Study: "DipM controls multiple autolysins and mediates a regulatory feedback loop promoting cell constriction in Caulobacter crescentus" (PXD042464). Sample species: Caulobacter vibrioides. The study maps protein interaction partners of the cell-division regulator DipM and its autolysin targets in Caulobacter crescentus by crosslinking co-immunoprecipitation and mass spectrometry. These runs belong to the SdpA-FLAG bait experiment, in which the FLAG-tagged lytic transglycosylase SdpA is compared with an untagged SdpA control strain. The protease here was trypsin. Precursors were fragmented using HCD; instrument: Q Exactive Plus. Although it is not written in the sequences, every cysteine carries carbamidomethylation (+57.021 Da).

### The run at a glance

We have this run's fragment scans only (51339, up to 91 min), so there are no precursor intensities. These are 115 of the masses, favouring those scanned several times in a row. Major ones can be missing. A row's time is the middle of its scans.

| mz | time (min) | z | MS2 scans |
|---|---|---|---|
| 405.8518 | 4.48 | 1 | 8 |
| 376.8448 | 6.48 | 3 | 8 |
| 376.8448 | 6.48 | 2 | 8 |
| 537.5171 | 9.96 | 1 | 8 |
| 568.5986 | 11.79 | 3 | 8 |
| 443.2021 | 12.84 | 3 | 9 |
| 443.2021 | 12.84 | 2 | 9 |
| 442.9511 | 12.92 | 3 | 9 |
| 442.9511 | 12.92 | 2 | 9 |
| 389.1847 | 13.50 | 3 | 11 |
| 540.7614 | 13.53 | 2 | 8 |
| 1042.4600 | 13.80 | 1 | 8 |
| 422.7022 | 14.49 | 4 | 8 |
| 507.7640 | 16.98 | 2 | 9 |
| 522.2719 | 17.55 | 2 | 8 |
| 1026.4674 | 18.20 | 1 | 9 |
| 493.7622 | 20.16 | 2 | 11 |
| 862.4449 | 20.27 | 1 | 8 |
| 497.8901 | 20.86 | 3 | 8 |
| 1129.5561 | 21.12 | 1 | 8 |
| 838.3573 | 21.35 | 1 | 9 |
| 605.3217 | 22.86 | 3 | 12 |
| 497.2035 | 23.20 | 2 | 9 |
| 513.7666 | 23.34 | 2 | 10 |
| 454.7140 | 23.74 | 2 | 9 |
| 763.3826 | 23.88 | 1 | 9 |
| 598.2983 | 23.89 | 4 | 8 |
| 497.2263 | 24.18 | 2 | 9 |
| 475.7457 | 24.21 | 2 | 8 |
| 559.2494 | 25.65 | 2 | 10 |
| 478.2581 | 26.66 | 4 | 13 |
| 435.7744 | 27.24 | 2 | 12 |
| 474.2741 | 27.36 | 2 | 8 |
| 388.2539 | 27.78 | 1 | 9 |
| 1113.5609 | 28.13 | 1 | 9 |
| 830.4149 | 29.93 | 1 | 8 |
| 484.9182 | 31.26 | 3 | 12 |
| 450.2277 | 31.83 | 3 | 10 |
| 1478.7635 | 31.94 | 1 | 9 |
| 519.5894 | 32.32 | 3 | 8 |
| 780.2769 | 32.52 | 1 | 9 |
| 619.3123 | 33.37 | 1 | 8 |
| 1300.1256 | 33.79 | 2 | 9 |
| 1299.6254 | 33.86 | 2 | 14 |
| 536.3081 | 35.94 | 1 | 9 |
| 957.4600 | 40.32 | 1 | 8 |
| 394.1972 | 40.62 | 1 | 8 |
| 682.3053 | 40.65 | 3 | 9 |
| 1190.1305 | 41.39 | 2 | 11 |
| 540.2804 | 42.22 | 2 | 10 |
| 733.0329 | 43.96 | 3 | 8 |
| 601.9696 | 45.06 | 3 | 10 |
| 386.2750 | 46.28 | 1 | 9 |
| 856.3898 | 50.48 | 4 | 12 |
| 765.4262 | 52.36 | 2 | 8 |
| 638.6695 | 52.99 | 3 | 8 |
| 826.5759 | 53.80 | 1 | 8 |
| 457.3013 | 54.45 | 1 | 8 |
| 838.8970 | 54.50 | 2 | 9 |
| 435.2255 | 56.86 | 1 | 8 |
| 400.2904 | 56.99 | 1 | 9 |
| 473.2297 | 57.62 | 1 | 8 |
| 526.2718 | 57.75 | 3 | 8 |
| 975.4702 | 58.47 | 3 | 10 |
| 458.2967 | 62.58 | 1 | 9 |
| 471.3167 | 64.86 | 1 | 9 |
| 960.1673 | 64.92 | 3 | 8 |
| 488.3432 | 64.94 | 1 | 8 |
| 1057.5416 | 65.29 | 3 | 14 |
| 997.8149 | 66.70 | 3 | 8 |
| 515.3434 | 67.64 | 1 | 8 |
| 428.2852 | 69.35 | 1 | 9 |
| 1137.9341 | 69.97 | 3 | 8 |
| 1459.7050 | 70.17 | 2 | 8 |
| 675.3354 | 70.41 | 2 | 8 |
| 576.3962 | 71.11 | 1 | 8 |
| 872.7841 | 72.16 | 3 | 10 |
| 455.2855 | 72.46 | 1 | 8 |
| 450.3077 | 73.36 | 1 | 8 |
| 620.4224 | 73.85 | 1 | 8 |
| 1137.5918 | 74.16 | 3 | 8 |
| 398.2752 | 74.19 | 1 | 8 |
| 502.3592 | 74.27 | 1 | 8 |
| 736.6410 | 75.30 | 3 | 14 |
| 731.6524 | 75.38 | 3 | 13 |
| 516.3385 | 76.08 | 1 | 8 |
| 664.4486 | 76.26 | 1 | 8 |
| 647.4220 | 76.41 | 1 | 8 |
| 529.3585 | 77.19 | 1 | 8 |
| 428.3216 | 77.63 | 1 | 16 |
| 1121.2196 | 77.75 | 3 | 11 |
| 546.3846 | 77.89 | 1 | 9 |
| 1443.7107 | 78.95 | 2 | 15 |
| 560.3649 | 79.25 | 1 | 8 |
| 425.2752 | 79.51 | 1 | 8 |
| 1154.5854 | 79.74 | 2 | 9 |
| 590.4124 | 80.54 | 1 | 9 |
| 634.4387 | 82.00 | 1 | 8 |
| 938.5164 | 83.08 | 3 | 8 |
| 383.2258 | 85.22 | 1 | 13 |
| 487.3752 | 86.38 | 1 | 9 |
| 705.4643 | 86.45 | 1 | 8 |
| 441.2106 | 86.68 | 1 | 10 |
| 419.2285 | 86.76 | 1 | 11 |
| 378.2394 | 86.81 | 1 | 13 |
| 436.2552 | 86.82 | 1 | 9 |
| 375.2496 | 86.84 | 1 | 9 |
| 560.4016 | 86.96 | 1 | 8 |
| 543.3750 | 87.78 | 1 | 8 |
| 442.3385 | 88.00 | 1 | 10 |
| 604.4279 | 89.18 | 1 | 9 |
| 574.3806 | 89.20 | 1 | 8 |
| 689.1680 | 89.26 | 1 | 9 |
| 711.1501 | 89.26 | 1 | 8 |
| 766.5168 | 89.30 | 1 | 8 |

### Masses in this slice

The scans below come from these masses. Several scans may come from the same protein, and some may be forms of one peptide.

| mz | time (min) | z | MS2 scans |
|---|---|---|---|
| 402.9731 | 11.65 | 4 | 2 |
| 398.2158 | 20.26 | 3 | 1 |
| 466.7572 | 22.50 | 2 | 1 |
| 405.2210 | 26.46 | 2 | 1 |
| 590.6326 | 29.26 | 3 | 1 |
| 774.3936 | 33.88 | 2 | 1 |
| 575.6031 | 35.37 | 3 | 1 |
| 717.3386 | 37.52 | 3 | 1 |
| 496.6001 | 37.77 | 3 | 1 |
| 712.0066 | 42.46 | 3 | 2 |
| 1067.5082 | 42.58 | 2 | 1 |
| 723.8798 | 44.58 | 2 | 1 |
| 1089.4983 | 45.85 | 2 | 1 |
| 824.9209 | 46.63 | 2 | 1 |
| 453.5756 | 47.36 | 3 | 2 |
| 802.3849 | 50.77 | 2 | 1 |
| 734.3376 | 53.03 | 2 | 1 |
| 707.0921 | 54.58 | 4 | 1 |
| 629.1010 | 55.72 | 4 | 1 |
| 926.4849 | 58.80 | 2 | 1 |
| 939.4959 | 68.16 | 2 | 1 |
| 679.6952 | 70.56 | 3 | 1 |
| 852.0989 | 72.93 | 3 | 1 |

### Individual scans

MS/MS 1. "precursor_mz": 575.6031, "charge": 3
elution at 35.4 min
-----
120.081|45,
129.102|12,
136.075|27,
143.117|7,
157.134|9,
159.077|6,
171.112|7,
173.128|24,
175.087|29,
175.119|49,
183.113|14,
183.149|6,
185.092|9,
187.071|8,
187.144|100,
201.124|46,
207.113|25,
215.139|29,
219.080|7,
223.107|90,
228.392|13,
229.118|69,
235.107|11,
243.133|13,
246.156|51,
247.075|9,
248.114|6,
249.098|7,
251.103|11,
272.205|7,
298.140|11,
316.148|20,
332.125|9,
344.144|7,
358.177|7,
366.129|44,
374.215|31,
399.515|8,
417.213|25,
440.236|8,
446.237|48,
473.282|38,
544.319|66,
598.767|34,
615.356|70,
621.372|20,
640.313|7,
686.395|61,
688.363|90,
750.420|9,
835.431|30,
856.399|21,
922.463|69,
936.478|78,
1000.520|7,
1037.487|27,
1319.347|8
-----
Rank 1: SYDMVEDAQAAAVQAR
Probability correct: 99%
Source protein: Zinc metalloprotease (CCNA_02914, A0A0H3CAA6)
Assignments: Y immonium 136.08, y1+ 175.12, a2+ 223.11, y2+ 246.16, b2+ 251.10, int. VED 344.14, b3+ 366.13, y3+ 374.22, y4+ 473.28, y5+ 544.32, y6+ 615.36, y7+ 686.40, y10+ 1000.52

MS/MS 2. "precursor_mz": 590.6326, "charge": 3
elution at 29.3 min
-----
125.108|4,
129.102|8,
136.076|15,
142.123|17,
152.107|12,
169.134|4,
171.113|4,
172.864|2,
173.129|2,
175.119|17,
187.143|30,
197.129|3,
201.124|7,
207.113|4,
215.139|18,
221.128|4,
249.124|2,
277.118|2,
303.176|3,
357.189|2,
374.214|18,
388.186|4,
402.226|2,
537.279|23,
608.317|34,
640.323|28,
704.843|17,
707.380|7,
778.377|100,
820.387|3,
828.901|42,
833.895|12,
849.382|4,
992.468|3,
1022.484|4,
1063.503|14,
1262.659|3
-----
Rank 1: LTFETRDEAVAYAQR
Probability correct: 99%
Source protein: Electron transport complex I subunit, NADH-ubiquinone oxidoreductase (CCNA_01453, A0A0H3C847)
Assignments: Y immonium 136.08, int. AV 171.11, y1+ 175.12, a2+ 187.14, b2-H2O+ 197.13, b2+ 215.14, int. TF-CO 221.13, int. TF 249.12, int. FE 277.12, y2+ 303.18, y3-NH3+ 357.19, y3+ 374.21, y4+ 537.28, y5+ 608.32, y11++ 640.32, y12++ 704.84, y6+ 707.38, y13++ 778.38, y14-NH3++ 820.39, y14++ 828.90, b8+ 992.47, y9+ 1022.48, b9+ 1063.50

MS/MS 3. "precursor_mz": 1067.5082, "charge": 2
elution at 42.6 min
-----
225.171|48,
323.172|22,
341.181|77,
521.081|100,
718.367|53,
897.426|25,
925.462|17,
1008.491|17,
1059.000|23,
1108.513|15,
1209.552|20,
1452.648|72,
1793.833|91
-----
Rank 1: KPDPLMGWTTSSDMNGQIR
Probability correct: 90%
Source protein: Electron transport complex I subunit, NADH-ubiquinone oxidoreductase (CCNA_01453, A0A0H3C847)
Assignments: b3-H2O+ 323.17, b3+ 341.18, y6+ 718.37, y16++ 897.43, b8+ 925.46, b9-H2O+ 1008.49, parent-NH3++ 1059.00, y10+ 1108.51, y11+ 1209.55, y13+ 1452.65, y16+ 1793.83

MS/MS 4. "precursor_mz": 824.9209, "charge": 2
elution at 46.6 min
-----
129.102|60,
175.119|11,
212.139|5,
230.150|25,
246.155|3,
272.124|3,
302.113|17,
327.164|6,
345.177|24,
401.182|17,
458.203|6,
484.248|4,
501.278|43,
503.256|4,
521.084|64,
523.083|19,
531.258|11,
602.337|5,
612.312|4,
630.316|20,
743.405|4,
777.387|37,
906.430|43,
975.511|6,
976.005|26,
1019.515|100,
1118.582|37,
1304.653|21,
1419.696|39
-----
Rank 1: TKDWVLEFEPASAR
Probability correct: 99%
Source protein: Electron transport complex I subunit, NADH-ubiquinone oxidoreductase (CCNA_01453, A0A0H3C847)
Assignments: y1+ 175.12, b2-H2O+ 212.14, b2+ 230.15, y2+ 246.16, int. DW 302.11, b3-H2O+ 327.16, b3+ 345.18, int. DWV 401.18, y5-NH3+ 484.25, y5+ 501.28, b4+ 531.26, b5-H2O+ 612.31, b5+ 630.32, b6+ 743.41, y7+ 777.39, y8+ 906.43, b8+ 1019.52, y10+ 1118.58, y11+ 1304.65, y12+ 1419.70

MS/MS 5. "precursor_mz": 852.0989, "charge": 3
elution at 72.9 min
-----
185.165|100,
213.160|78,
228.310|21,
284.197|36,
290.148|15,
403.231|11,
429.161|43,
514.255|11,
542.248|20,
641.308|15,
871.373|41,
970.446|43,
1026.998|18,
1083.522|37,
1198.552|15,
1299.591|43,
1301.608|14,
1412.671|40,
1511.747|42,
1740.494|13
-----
Rank 1: LVAAFPDSEIVLTDLVGDNDHWK
Probability correct: 90%
Source protein: BolA/YrbA family protein (CC_2503, Q9A5E7)
Assignments: a2+ 185.17, b2+ 213.16, b3+ 284.20, int. AAF 290.15, int. PDSE 429.16, int. PDSEI 542.25, y7+ 871.37, y8+ 970.45, y18++ 1027.00, y9+ 1083.52, y10+ 1198.55, y11+ 1299.59, y12+ 1412.67, y13+ 1511.75

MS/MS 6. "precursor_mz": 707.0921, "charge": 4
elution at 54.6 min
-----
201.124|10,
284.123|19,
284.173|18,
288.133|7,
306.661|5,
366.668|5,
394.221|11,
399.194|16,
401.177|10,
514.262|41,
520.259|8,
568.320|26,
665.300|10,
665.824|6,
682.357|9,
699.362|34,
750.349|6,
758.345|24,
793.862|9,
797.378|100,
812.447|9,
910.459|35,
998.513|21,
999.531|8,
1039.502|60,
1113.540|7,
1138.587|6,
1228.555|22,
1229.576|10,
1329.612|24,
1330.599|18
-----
Rank 1: REDLPADLEVTAWTDDGEIMGVQHK
Probability correct: 99%
Source protein: Anthranilate synthase component II/para-aminobenzoate synthase glutamine amidotransferase component II (CCNA_01974, A0A0H3C7W3)
Assignments: int. VT 201.12, int. PAD 284.12, y2+ 284.17, int. WT 288.13, y3-H2O+ 394.22, b7++ 399.19, b3+ 401.18, b4+ 514.26, b9++ 520.26, y5+ 568.32, y12++ 665.30, b6+ 682.36, y6+ 699.36, y13++ 758.35, y14++ 793.86, b7+ 797.38, y7+ 812.45, b8+ 910.46, y9+ 998.51, b9+ 1039.50, y10+ 1113.54, b10+ 1138.59, y11+ 1228.56, y12+ 1329.61

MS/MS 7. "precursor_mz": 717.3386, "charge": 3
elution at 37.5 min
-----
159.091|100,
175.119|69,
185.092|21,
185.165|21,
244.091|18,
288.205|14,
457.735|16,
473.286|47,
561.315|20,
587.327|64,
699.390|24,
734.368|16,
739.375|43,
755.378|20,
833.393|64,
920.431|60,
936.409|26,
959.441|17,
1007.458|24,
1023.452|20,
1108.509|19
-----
Rank 1: KPDPLM[Oxidation]GWTTSSDMNGQIR
Probability correct: 99%
Source protein: Electron transport complex I subunit, NADH-ubiquinone oxidoreductase (CCNA_01453, A0A0H3C847)
Assignments: W immonium 159.09, y1+ 175.12, y2+ 288.21, y4+ 473.29, y5+ 587.33, b7+ 755.38, y7+ 833.39, y8+ 920.43, y9+ 1007.46, y10+ 1108.51

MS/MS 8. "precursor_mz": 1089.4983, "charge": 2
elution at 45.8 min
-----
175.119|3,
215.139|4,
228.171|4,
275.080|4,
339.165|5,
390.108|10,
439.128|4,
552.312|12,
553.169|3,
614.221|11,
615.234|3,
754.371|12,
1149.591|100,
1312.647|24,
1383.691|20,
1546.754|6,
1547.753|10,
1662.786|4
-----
Rank 1: EINCDYAYPGQISDTLYR
Probability correct: 90%
Source protein: Stalk cross-band protein StpB (stpB, A0A0H3CAY8)
Assignments: y1+ 175.12, a2+ 215.14, int. NC 275.08, b3-H2O+ 339.17, int. NCD 390.11, int. CDY 439.13, y4+ 552.31, int. NCDY 553.17, b5-H2O+ 614.22, y6+ 754.37, y10+ 1149.59, y11+ 1312.65, y12+ 1383.69, y13+ 1546.75, y13+ isotope 1547.75

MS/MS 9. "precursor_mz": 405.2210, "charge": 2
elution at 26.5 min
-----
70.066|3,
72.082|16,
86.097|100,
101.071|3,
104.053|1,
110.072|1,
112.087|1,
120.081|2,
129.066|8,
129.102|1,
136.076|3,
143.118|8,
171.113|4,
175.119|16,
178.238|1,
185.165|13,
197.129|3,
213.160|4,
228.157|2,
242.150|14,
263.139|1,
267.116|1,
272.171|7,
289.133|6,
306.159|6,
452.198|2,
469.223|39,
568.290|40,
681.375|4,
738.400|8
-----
Rank 1: AGLVYMR
Probability correct: 99%
Source protein: Uncharacterized protein (CCNA_03557, A0A0H3CBW5)
Assignments: V immonium 72.08, L/I immonium 86.10, a2+ 101.07, M immonium 104.05, R-NH3 immonium 112.09, b2+ 129.07, Y immonium 136.08, int. GL-CO 143.12, int. GL 171.11, y1+ 175.12, int. LV-CO 185.17, int. LV 213.16, b3+ 242.15, int. VY 263.14, y2-NH3+ 289.13, y2+ 306.16, y3-NH3+ 452.20, y3+ 469.22, y4+ 568.29, y5+ 681.38, y6+ 738.40

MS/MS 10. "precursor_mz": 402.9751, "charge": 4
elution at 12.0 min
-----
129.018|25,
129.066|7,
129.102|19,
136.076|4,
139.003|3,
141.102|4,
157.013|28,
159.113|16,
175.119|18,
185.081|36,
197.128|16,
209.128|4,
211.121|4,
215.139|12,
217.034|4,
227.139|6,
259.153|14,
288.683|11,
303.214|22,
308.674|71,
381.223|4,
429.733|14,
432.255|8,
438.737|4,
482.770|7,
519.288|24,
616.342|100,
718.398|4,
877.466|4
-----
Rank 1: unidentified

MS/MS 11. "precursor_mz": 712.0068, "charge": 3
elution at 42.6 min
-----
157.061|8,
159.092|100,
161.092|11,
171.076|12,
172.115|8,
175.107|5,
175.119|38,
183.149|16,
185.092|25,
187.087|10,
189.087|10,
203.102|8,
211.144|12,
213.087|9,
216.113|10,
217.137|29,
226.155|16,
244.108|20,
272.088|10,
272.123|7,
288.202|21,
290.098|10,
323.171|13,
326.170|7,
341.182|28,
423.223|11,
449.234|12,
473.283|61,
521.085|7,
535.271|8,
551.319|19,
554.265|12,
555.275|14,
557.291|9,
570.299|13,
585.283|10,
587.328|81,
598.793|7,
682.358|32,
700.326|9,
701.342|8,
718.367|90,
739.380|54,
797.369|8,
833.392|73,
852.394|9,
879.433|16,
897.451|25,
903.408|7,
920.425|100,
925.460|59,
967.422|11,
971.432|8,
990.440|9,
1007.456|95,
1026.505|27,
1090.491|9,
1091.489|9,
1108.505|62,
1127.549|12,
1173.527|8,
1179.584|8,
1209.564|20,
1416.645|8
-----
Same neutral mass as scan 3, at another charge and at about the same time. The peaks in common include scan 3's b3+, b8+, y6+ and y10+.
Rank 1: KPDPLMGWTTSSDMNGQIR
Probability correct: 99%
Source protein: Electron transport complex I subunit, NADH-ubiquinone oxidoreductase (CCNA_01453, A0A0H3C847)
Assignments: W immonium 159.09, int. TS-CO 161.09, int. TS-H2O 171.08, int. TT-CO 175.11, y1+ 175.12, int. PL-CO 183.15, int. PD-CO 185.09, int. TS 189.09, int. TT 203.10, int. PL 211.14, int. PD 213.09, int. GW-CO 216.11, b2+ 226.16, int. GW 244.11, int. SSD-H2O 272.09, y2+ 288.20, int. SSD 290.10, b3-H2O+ 323.17, int. DPL 326.17, b3+ 341.18, int. PDPL 423.22, y4+ 473.28, b5+ 551.32, int. PDPLM 554.27, b10-H2O++ 555.28, y5-NH3+ 570.30, int. PLMGW 585.28, y5+ 587.33, b11-H2O++ 598.79, b6+ 682.36, y6-NH3+ 701.34, y6+ 718.37, b7+ 739.38, y7+ 833.39, y8+ 920.43, b8+ 925.46, y9-NH3+ 990.44, y9+ 1007.46, b9+ 1026.51, y10-H2O+ 1090.49, y10-H2O+ isotope 1091.49, y10+ 1108.51, b10+ 1127.55, b13+ 1416.65

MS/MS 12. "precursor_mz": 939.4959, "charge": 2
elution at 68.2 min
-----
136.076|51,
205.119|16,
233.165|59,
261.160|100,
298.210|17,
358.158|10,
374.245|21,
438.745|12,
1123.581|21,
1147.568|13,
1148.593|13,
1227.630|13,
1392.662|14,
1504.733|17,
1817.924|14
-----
Rank 1: FLILDETDSGLDIDALK
Probability correct: 60%
Alternatives: something else (40%)
Source protein: ATP-dependent transporter SufC (sufC, A0A0H3C8K7), if the peptide is right
Assignments: a2+ 233.17, b2+ 261.16, int. LDE 358.16, b3+ 374.25, y11+ 1147.57, y14+ 1504.73

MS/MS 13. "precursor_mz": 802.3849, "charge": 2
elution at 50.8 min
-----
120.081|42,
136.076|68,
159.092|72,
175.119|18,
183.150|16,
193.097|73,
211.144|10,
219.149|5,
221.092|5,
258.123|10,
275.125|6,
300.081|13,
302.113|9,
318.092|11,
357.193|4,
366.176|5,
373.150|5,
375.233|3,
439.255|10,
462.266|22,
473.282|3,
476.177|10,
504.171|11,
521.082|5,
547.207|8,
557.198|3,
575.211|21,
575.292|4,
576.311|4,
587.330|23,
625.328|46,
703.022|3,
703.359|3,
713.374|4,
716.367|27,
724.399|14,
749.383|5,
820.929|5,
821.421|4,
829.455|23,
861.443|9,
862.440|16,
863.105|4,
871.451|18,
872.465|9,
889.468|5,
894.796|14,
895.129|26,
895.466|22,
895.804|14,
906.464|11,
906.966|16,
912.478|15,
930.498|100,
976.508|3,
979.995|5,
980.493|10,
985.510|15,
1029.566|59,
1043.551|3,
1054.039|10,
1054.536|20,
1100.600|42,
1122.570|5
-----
Rank 1: DSDWAVTLENANLR
Probability correct: 90%
Source protein: Stalk cross-band protein StpB (stpB, A0A0H3CAY8)
Assignments: W immonium 159.09, y1+ 175.12, int. WA 258.12, b3-H2O+ 300.08, int. DW 302.11, b3+ 318.09, int. WAV 357.19, int. DWA 373.15, y4+ 473.28, a4+ 476.18, b4+ 504.17, b5-H2O+ 557.20, b5+ 575.21, y5+ 587.33, y6+ 716.37, y7+ 829.46, y8+ 930.50, y9+ 1029.57, y10+ 1100.60

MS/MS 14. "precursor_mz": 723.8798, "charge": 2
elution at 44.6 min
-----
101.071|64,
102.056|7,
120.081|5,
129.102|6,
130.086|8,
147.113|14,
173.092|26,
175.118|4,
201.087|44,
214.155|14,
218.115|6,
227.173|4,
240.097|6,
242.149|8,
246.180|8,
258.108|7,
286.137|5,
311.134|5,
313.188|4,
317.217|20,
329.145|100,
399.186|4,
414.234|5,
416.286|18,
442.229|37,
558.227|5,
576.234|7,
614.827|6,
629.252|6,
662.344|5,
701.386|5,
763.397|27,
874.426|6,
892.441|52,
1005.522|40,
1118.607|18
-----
Rank 1: AEQLIETMDVAVK
Probability correct: 99%
Source protein: Zinc metalloprotease (CCNA_02914, A0A0H3CAA6)
Assignments: Q immonium 101.07, E immonium 102.06, y1-H2O+ 129.10, y1-NH3+ 130.09, y1+ 147.11, a2+ 173.09, b2+ 201.09, int. QL-CO 214.16, int. LI 227.17, int. EQ-H2O 240.10, int. QL 242.15, y2+ 246.18, int. EQ 258.11, int. DVA 286.14, b3-H2O+ 311.13, y3+ 317.22, b3+ 329.15, a4+ 414.23, y4+ 416.29, b4+ 442.23, y11-H2O++ 614.83, y6+ 662.34, y7+ 763.40, y8-H2O+ 874.43, y8+ 892.44, y9+ 1005.52, y10+ 1118.61

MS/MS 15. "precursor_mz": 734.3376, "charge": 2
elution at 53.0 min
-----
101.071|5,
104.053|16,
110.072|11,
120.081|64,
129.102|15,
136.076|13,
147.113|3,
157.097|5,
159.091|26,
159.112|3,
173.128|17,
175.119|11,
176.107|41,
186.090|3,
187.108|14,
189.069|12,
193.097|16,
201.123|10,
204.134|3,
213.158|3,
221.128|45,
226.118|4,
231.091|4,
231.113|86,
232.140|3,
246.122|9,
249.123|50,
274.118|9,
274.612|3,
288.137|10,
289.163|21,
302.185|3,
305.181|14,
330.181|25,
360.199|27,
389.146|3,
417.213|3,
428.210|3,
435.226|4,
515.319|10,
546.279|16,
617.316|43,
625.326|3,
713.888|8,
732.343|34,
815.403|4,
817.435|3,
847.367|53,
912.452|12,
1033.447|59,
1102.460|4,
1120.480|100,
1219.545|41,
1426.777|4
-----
Rank 1: FTVSWDDAWAGGR
Probability correct: 99%
Source protein: Uncharacterized protein (CCNA_03557, A0A0H3CBW5)
Assignments: F immonium 120.08, W immonium 159.09, int. VS-CO 159.11, int. TV-CO 173.13, y1+ 175.12, int. VS 187.11, int. TV 201.12, a2+ 221.13, b2-H2O+ 231.11, y2+ 232.14, int. SW-CO 246.12, b2+ 249.12, int. SW 274.12, y3+ 289.16, b3-H2O+ 330.18, y4+ 360.20, int. SWD 389.15, b4-H2O+ 417.21, b4+ 435.23, y5+ 546.28, y6+ 617.32, y7+ 732.34, y8+ 847.37, y9+ 1033.45, y10-H2O+ 1102.46, y10+ 1120.48, y11+ 1219.55
Apparently also in the isolation window: MGVAPSDKLVADTVHEQMSQLPPTTRPFDPITGK [z=5] - y1+ 147.11, b2+ 189.07, y2+ 204.13, b3+ 288.14, y3+ 305.18, y5+ 515.32, y13+ 1426.78

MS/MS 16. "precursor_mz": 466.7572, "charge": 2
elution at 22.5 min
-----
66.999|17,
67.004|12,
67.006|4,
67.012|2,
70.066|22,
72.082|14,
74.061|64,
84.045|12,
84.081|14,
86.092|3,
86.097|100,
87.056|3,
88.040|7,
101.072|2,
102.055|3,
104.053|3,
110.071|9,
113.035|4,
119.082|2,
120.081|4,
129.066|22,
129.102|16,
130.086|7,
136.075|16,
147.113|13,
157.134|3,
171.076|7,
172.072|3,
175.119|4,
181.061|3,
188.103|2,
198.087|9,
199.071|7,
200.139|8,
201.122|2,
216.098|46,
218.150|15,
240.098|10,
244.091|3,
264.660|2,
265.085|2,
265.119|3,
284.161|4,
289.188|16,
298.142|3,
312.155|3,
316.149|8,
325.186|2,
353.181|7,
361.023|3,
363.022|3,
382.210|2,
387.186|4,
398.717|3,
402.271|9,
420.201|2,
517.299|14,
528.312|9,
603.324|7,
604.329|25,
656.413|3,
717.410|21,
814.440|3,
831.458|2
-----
Rank 1: TNLSDLAAK
Probability correct: 99%
Source protein: Thiamine-monophosphate kinase (thiL, Q9A8J2)
Assignments: a1+ 74.06, K-NH3 immonium 84.08, L/I immonium 86.10, N immonium 87.06, D immonium 88.04, y1-H2O+ 129.10, y1-NH3+ 130.09, y1+ 147.11, a2+ 188.10, b2-H2O+ 198.09, b2-NH3+ 199.07, y2-H2O+ 200.14, y2-NH3+ 201.12, b2+ 216.10, y2+ 218.15, y3+ 289.19, int. LSD-H2O 298.14, b3-NH3+ 312.16, int. LSD 316.15, int. SDLA 387.19, y4+ 402.27, y5+ 517.30, y6+ 604.33, y7+ 717.41, y8+ 831.46

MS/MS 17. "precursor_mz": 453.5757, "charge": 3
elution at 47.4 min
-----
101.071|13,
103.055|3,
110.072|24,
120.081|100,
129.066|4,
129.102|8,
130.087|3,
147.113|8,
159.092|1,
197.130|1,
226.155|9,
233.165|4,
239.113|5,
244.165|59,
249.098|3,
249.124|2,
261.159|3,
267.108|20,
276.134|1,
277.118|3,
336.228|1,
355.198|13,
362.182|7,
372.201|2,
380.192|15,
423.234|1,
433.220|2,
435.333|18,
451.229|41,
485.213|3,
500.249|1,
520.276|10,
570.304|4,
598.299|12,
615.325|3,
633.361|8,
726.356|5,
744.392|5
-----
Rank 1: HEIAFQLFEPK
Probability correct: 99%
Source protein: Electron transport complex I subunit, NADH-ubiquinone oxidoreductase (CCNA_01453, A0A0H3C847)
Assignments: Q immonium 101.07, H immonium 110.07, F immonium 120.08, y1-H2O+ 129.10, y1-NH3+ 130.09, y1+ 147.11, y2-H2O+ 226.16, int. LF-CO 233.17, a2+ 239.11, y2+ 244.17, b2-H2O+ 249.10, int. FE-CO 249.12, int. LF 261.16, b2+ 267.11, int. FQ 276.13, int. FE 277.12, y3-H2O+ 355.20, b3-H2O+ 362.18, b3+ 380.19, a4+ 423.23, b4-H2O+ 433.22, b4+ 451.23, y4+ 520.28, a5+ 570.30, b5+ 598.30, y5+ 633.36, b6+ 726.36, y6-NH3+ 744.39

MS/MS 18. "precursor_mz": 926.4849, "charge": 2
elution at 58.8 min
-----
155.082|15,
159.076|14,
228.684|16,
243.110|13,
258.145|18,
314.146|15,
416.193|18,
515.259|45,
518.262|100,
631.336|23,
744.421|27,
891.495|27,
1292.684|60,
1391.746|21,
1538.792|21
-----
Rank 1: AGANFVNSSLFLINEQK
Probability correct: 90%
Source protein: Zinc metalloprotease (CCNA_02914, A0A0H3CAA6)
Assignments: int. GAN 243.11, y2-NH3+ 258.15, b4+ 314.15, y4+ 518.26, y5+ 631.34, y6+ 744.42, y7+ 891.50, y11+ 1292.68, y12+ 1391.75, y13+ 1538.79

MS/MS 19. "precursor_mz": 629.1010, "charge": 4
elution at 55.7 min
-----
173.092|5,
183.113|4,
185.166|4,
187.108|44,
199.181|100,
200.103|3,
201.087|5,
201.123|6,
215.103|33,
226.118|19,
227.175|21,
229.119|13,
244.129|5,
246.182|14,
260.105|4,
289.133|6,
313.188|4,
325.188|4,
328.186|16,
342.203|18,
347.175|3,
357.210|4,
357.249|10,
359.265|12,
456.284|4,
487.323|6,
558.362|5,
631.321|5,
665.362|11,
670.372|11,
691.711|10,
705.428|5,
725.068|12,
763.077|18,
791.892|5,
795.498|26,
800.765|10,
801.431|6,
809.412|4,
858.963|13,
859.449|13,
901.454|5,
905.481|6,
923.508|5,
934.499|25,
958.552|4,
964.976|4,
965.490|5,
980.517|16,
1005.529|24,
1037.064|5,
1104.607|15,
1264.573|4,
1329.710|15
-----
Rank 1: LLDVLDKVCKPQVAGGDFAQLVK
Probability correct: 99%
Source protein: Uncharacterized protein (CCNA_03557, A0A0H3CBW5)
Assignments: int. DV-CO 187.11, a2+ 199.18, int. AQ 200.10, int. LD-CO 201.12, int. DV 215.10, int. PQ 226.12, b2+ 227.18, int. LD 229.12, int. DK 244.13, y2+ 246.18, int. VC 260.11, int. CK 289.13, int. AQL 313.19, int. PQV 325.19, int. LDV 328.19, b3+ 342.20, int. LDK 357.21, y3+ 359.27, int. VLDK 456.28, y4+ 487.32, y5+ 558.36, y13++ 665.36, y19+++ 691.71, y6+ 705.43, y21+++ 763.08, y22+++ 800.77, y15++ 809.41, y16++ 858.96, y9+ 934.50, y18++ 980.52, y10+ 1005.53, y19++ 1037.06, y11+ 1104.61, y13+ 1329.71

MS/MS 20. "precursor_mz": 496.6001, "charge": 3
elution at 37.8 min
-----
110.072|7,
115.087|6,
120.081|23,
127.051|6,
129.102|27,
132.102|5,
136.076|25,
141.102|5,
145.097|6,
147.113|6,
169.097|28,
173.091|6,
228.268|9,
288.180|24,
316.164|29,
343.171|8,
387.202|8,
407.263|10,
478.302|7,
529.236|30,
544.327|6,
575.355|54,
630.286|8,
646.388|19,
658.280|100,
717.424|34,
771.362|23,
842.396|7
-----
Rank 1: ARGEDEIAAPAFLK
Probability correct: 99%
Source protein: ATP-dependent transporter SufC (sufC, A0A0H3C8K7)
Assignments: F immonium 120.08, y1-H2O+ 129.10, int. AP-CO 141.10, y1+ 147.11, int. AP 169.10, y5++ 288.18, int. PAF 316.16, int. RGE 343.17, int. APAF 387.20, y3+ 407.26, y4+ 478.30, b5+ 529.24, y5+ 575.36, a6+ 630.29, y6+ 646.39, b6+ 658.28, y7+ 717.42, b7+ 771.36, b8+ 842.40

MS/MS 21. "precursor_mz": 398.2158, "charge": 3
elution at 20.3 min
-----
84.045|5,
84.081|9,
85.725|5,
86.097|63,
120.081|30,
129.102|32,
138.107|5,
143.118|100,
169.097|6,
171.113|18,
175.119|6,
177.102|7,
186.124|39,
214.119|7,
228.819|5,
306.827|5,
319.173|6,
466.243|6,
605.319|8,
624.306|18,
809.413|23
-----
Rank 1: GLNVGFSGGEKK
Probability correct: 90%
Source protein: ATP-dependent transporter SufC (sufC, A0A0H3C8K7)
Assignments: E-H2O immonium 84.05, K-NH3 immonium 84.08, L/I immonium 86.10, F immonium 120.08, y1-H2O+ 129.10, y2++ 138.11, a2+ 143.12, b2+ 171.11, int. NV-CO 186.12, int. NV 214.12, y6+ 605.32, y8+ 809.41

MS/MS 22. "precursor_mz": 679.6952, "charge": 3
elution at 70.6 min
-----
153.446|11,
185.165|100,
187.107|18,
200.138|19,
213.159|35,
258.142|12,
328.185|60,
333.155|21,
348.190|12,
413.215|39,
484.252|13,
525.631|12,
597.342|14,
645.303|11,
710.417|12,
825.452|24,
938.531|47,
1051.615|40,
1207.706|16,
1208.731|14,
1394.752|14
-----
Rank 1: VLDVGCGEGVLLDLLAHEK
Probability correct: 99%
Source protein: Methyltransferase (CCNA_00558, A0A0H3C502)
Assignments: a2+ 185.17, b2+ 213.16, y2-H2O+ 258.14, b3+ 328.19, y3+ 413.22, y4+ 484.25, y5+ 597.34, y6+ 710.42, y7+ 825.45, y8+ 938.53, y9+ 1051.62, y11+ 1207.71

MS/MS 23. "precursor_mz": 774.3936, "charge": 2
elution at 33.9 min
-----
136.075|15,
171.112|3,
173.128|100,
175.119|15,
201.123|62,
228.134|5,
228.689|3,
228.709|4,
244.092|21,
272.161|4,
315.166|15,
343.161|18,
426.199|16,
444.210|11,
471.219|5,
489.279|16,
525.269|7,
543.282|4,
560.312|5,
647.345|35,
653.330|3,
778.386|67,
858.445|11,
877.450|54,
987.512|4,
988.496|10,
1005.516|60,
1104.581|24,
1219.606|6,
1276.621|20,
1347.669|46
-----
Rank 1: TVAGDVQVMSAGSGIR
Probability correct: 99%
Source protein: Pirin-like protein CC_1473 (CC_1473, P58113)
Assignments: int. VA 171.11, a2+ 173.13, y1+ 175.12, b2+ 201.12, int. VQ 228.13, int. AGD 244.09, b3+ 272.16, int. GSGI 315.17, int. DVQ 343.16, b5-H2O+ 426.20, b5+ 444.21, y5+ 489.28, b6-H2O+ 525.27, b6+ 543.28, y6+ 560.31, y7+ 647.35, b7-H2O+ 653.33, y8+ 778.39, y9+ 877.45, y10-H2O+ 987.51, y10+ 1005.52, y11+ 1104.58, y12+ 1219.61, y13+ 1276.62, y14+ 1347.67

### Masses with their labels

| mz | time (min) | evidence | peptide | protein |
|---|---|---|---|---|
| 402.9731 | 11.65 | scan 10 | not assigned | - |
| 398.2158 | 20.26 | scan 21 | GLNVGFSGGEKK | sufC |
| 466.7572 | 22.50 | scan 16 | TNLSDLAAK | thiL |
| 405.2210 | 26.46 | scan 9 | AGLVYMR | Uncharacterized protein (A0A0H3CBW5) |
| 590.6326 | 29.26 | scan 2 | LTFETRDEAVAYAQR | Electron transport complex I subunit, NADH-ubiquinone oxidoreductase (A0A0H3C847) |
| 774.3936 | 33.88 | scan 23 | TVAGDVQVMSAGSGIR | CC_1473 |
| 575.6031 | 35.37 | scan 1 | SYDMVEDAQAAAVQAR | Zinc metalloprotease (A0A0H3CAA6) |
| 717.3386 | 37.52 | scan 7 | KPDPLM[Oxidation]GWTTSSDMNGQIR | Electron transport complex I subunit, NADH-ubiquinone oxidoreductase (A0A0H3C847) |
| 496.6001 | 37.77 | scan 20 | ARGEDEIAAPAFLK | sufC |
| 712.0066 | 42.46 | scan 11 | KPDPLMGWTTSSDMNGQIR | Electron transport complex I subunit, NADH-ubiquinone oxidoreductase (A0A0H3C847) |
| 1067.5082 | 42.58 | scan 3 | KPDPLMGWTTSSDMNGQIR | Electron transport complex I subunit, NADH-ubiquinone oxidoreductase (A0A0H3C847) |
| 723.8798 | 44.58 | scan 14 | AEQLIETMDVAVK | Zinc metalloprotease (A0A0H3CAA6) |
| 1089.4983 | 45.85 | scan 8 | EINCDYAYPGQISDTLYR | stpB |
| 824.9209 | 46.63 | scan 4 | TKDWVLEFEPASAR | Electron transport complex I subunit, NADH-ubiquinone oxidoreductase (A0A0H3C847) |
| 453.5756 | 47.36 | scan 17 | HEIAFQLFEPK | Electron transport complex I subunit, NADH-ubiquinone oxidoreductase (A0A0H3C847) |
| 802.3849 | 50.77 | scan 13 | DSDWAVTLENANLR | stpB |
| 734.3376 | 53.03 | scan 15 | FTVSWDDAWAGGR | Uncharacterized protein (A0A0H3CBW5) |
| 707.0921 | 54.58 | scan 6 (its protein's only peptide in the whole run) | REDLPADLEVTAWTDDGEIMGVQHK | Anthranilate synthase component II/para-aminobenzoate synthase glutamine amidotransferase component II (A0A0H3C7W3) (rests on one peptide) |
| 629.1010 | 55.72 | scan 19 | LLDVLDKVCKPQVAGGDFAQLVK | Uncharacterized protein (A0A0H3CBW5) |
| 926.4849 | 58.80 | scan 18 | AGANFVNSSLFLINEQK | Zinc metalloprotease (A0A0H3CAA6) |
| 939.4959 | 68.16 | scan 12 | FLILDETDSGLDIDALK (uncertain) | sufC, if the peptide is right |
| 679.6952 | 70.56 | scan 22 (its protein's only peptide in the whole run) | VLDVGCGEGVLLDLLAHEK | Methyltransferase (A0A0H3C502) (rests on one peptide) |
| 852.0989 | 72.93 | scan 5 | LVAAFPDSEIVLTDLVGDNDHWK | BolA/YrbA family protein (Q9A5E7) |

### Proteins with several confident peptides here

- Scans 1, 14 and 18: 3 peptides of Zinc metalloprotease (CCNA_02914, A0A0H3CAA6). These scans cover residues 28-40, 177-193 and 263-278 of its 543 residues.
- Scans 2, 3, 4, 7, 11 and 17: 4 peptides of Electron transport complex I subunit, NADH-ubiquinone oxidoreductase (CCNA_01453, A0A0H3C847). These scans cover residues 20-78 of its 101 residues.
- Scans 8 and 13: 2 peptides of Stalk cross-band protein StpB (stpB, A0A0H3CAY8). These scans cover residues 91-108 and 328-341 of its 474 residues.
- Scans 9, 15 and 19: 3 peptides of Uncharacterized protein (CCNA_03557, A0A0H3CBW5). These scans cover residues 94-116 and 197-216 of its 241 residues.
- Scans 20 and 21: 2 peptides of ATP-dependent transporter SufC (sufC, A0A0H3C8K7). These scans cover residues 109-122 and 141-152 of its 249 residues. Scan 12 may belong here too.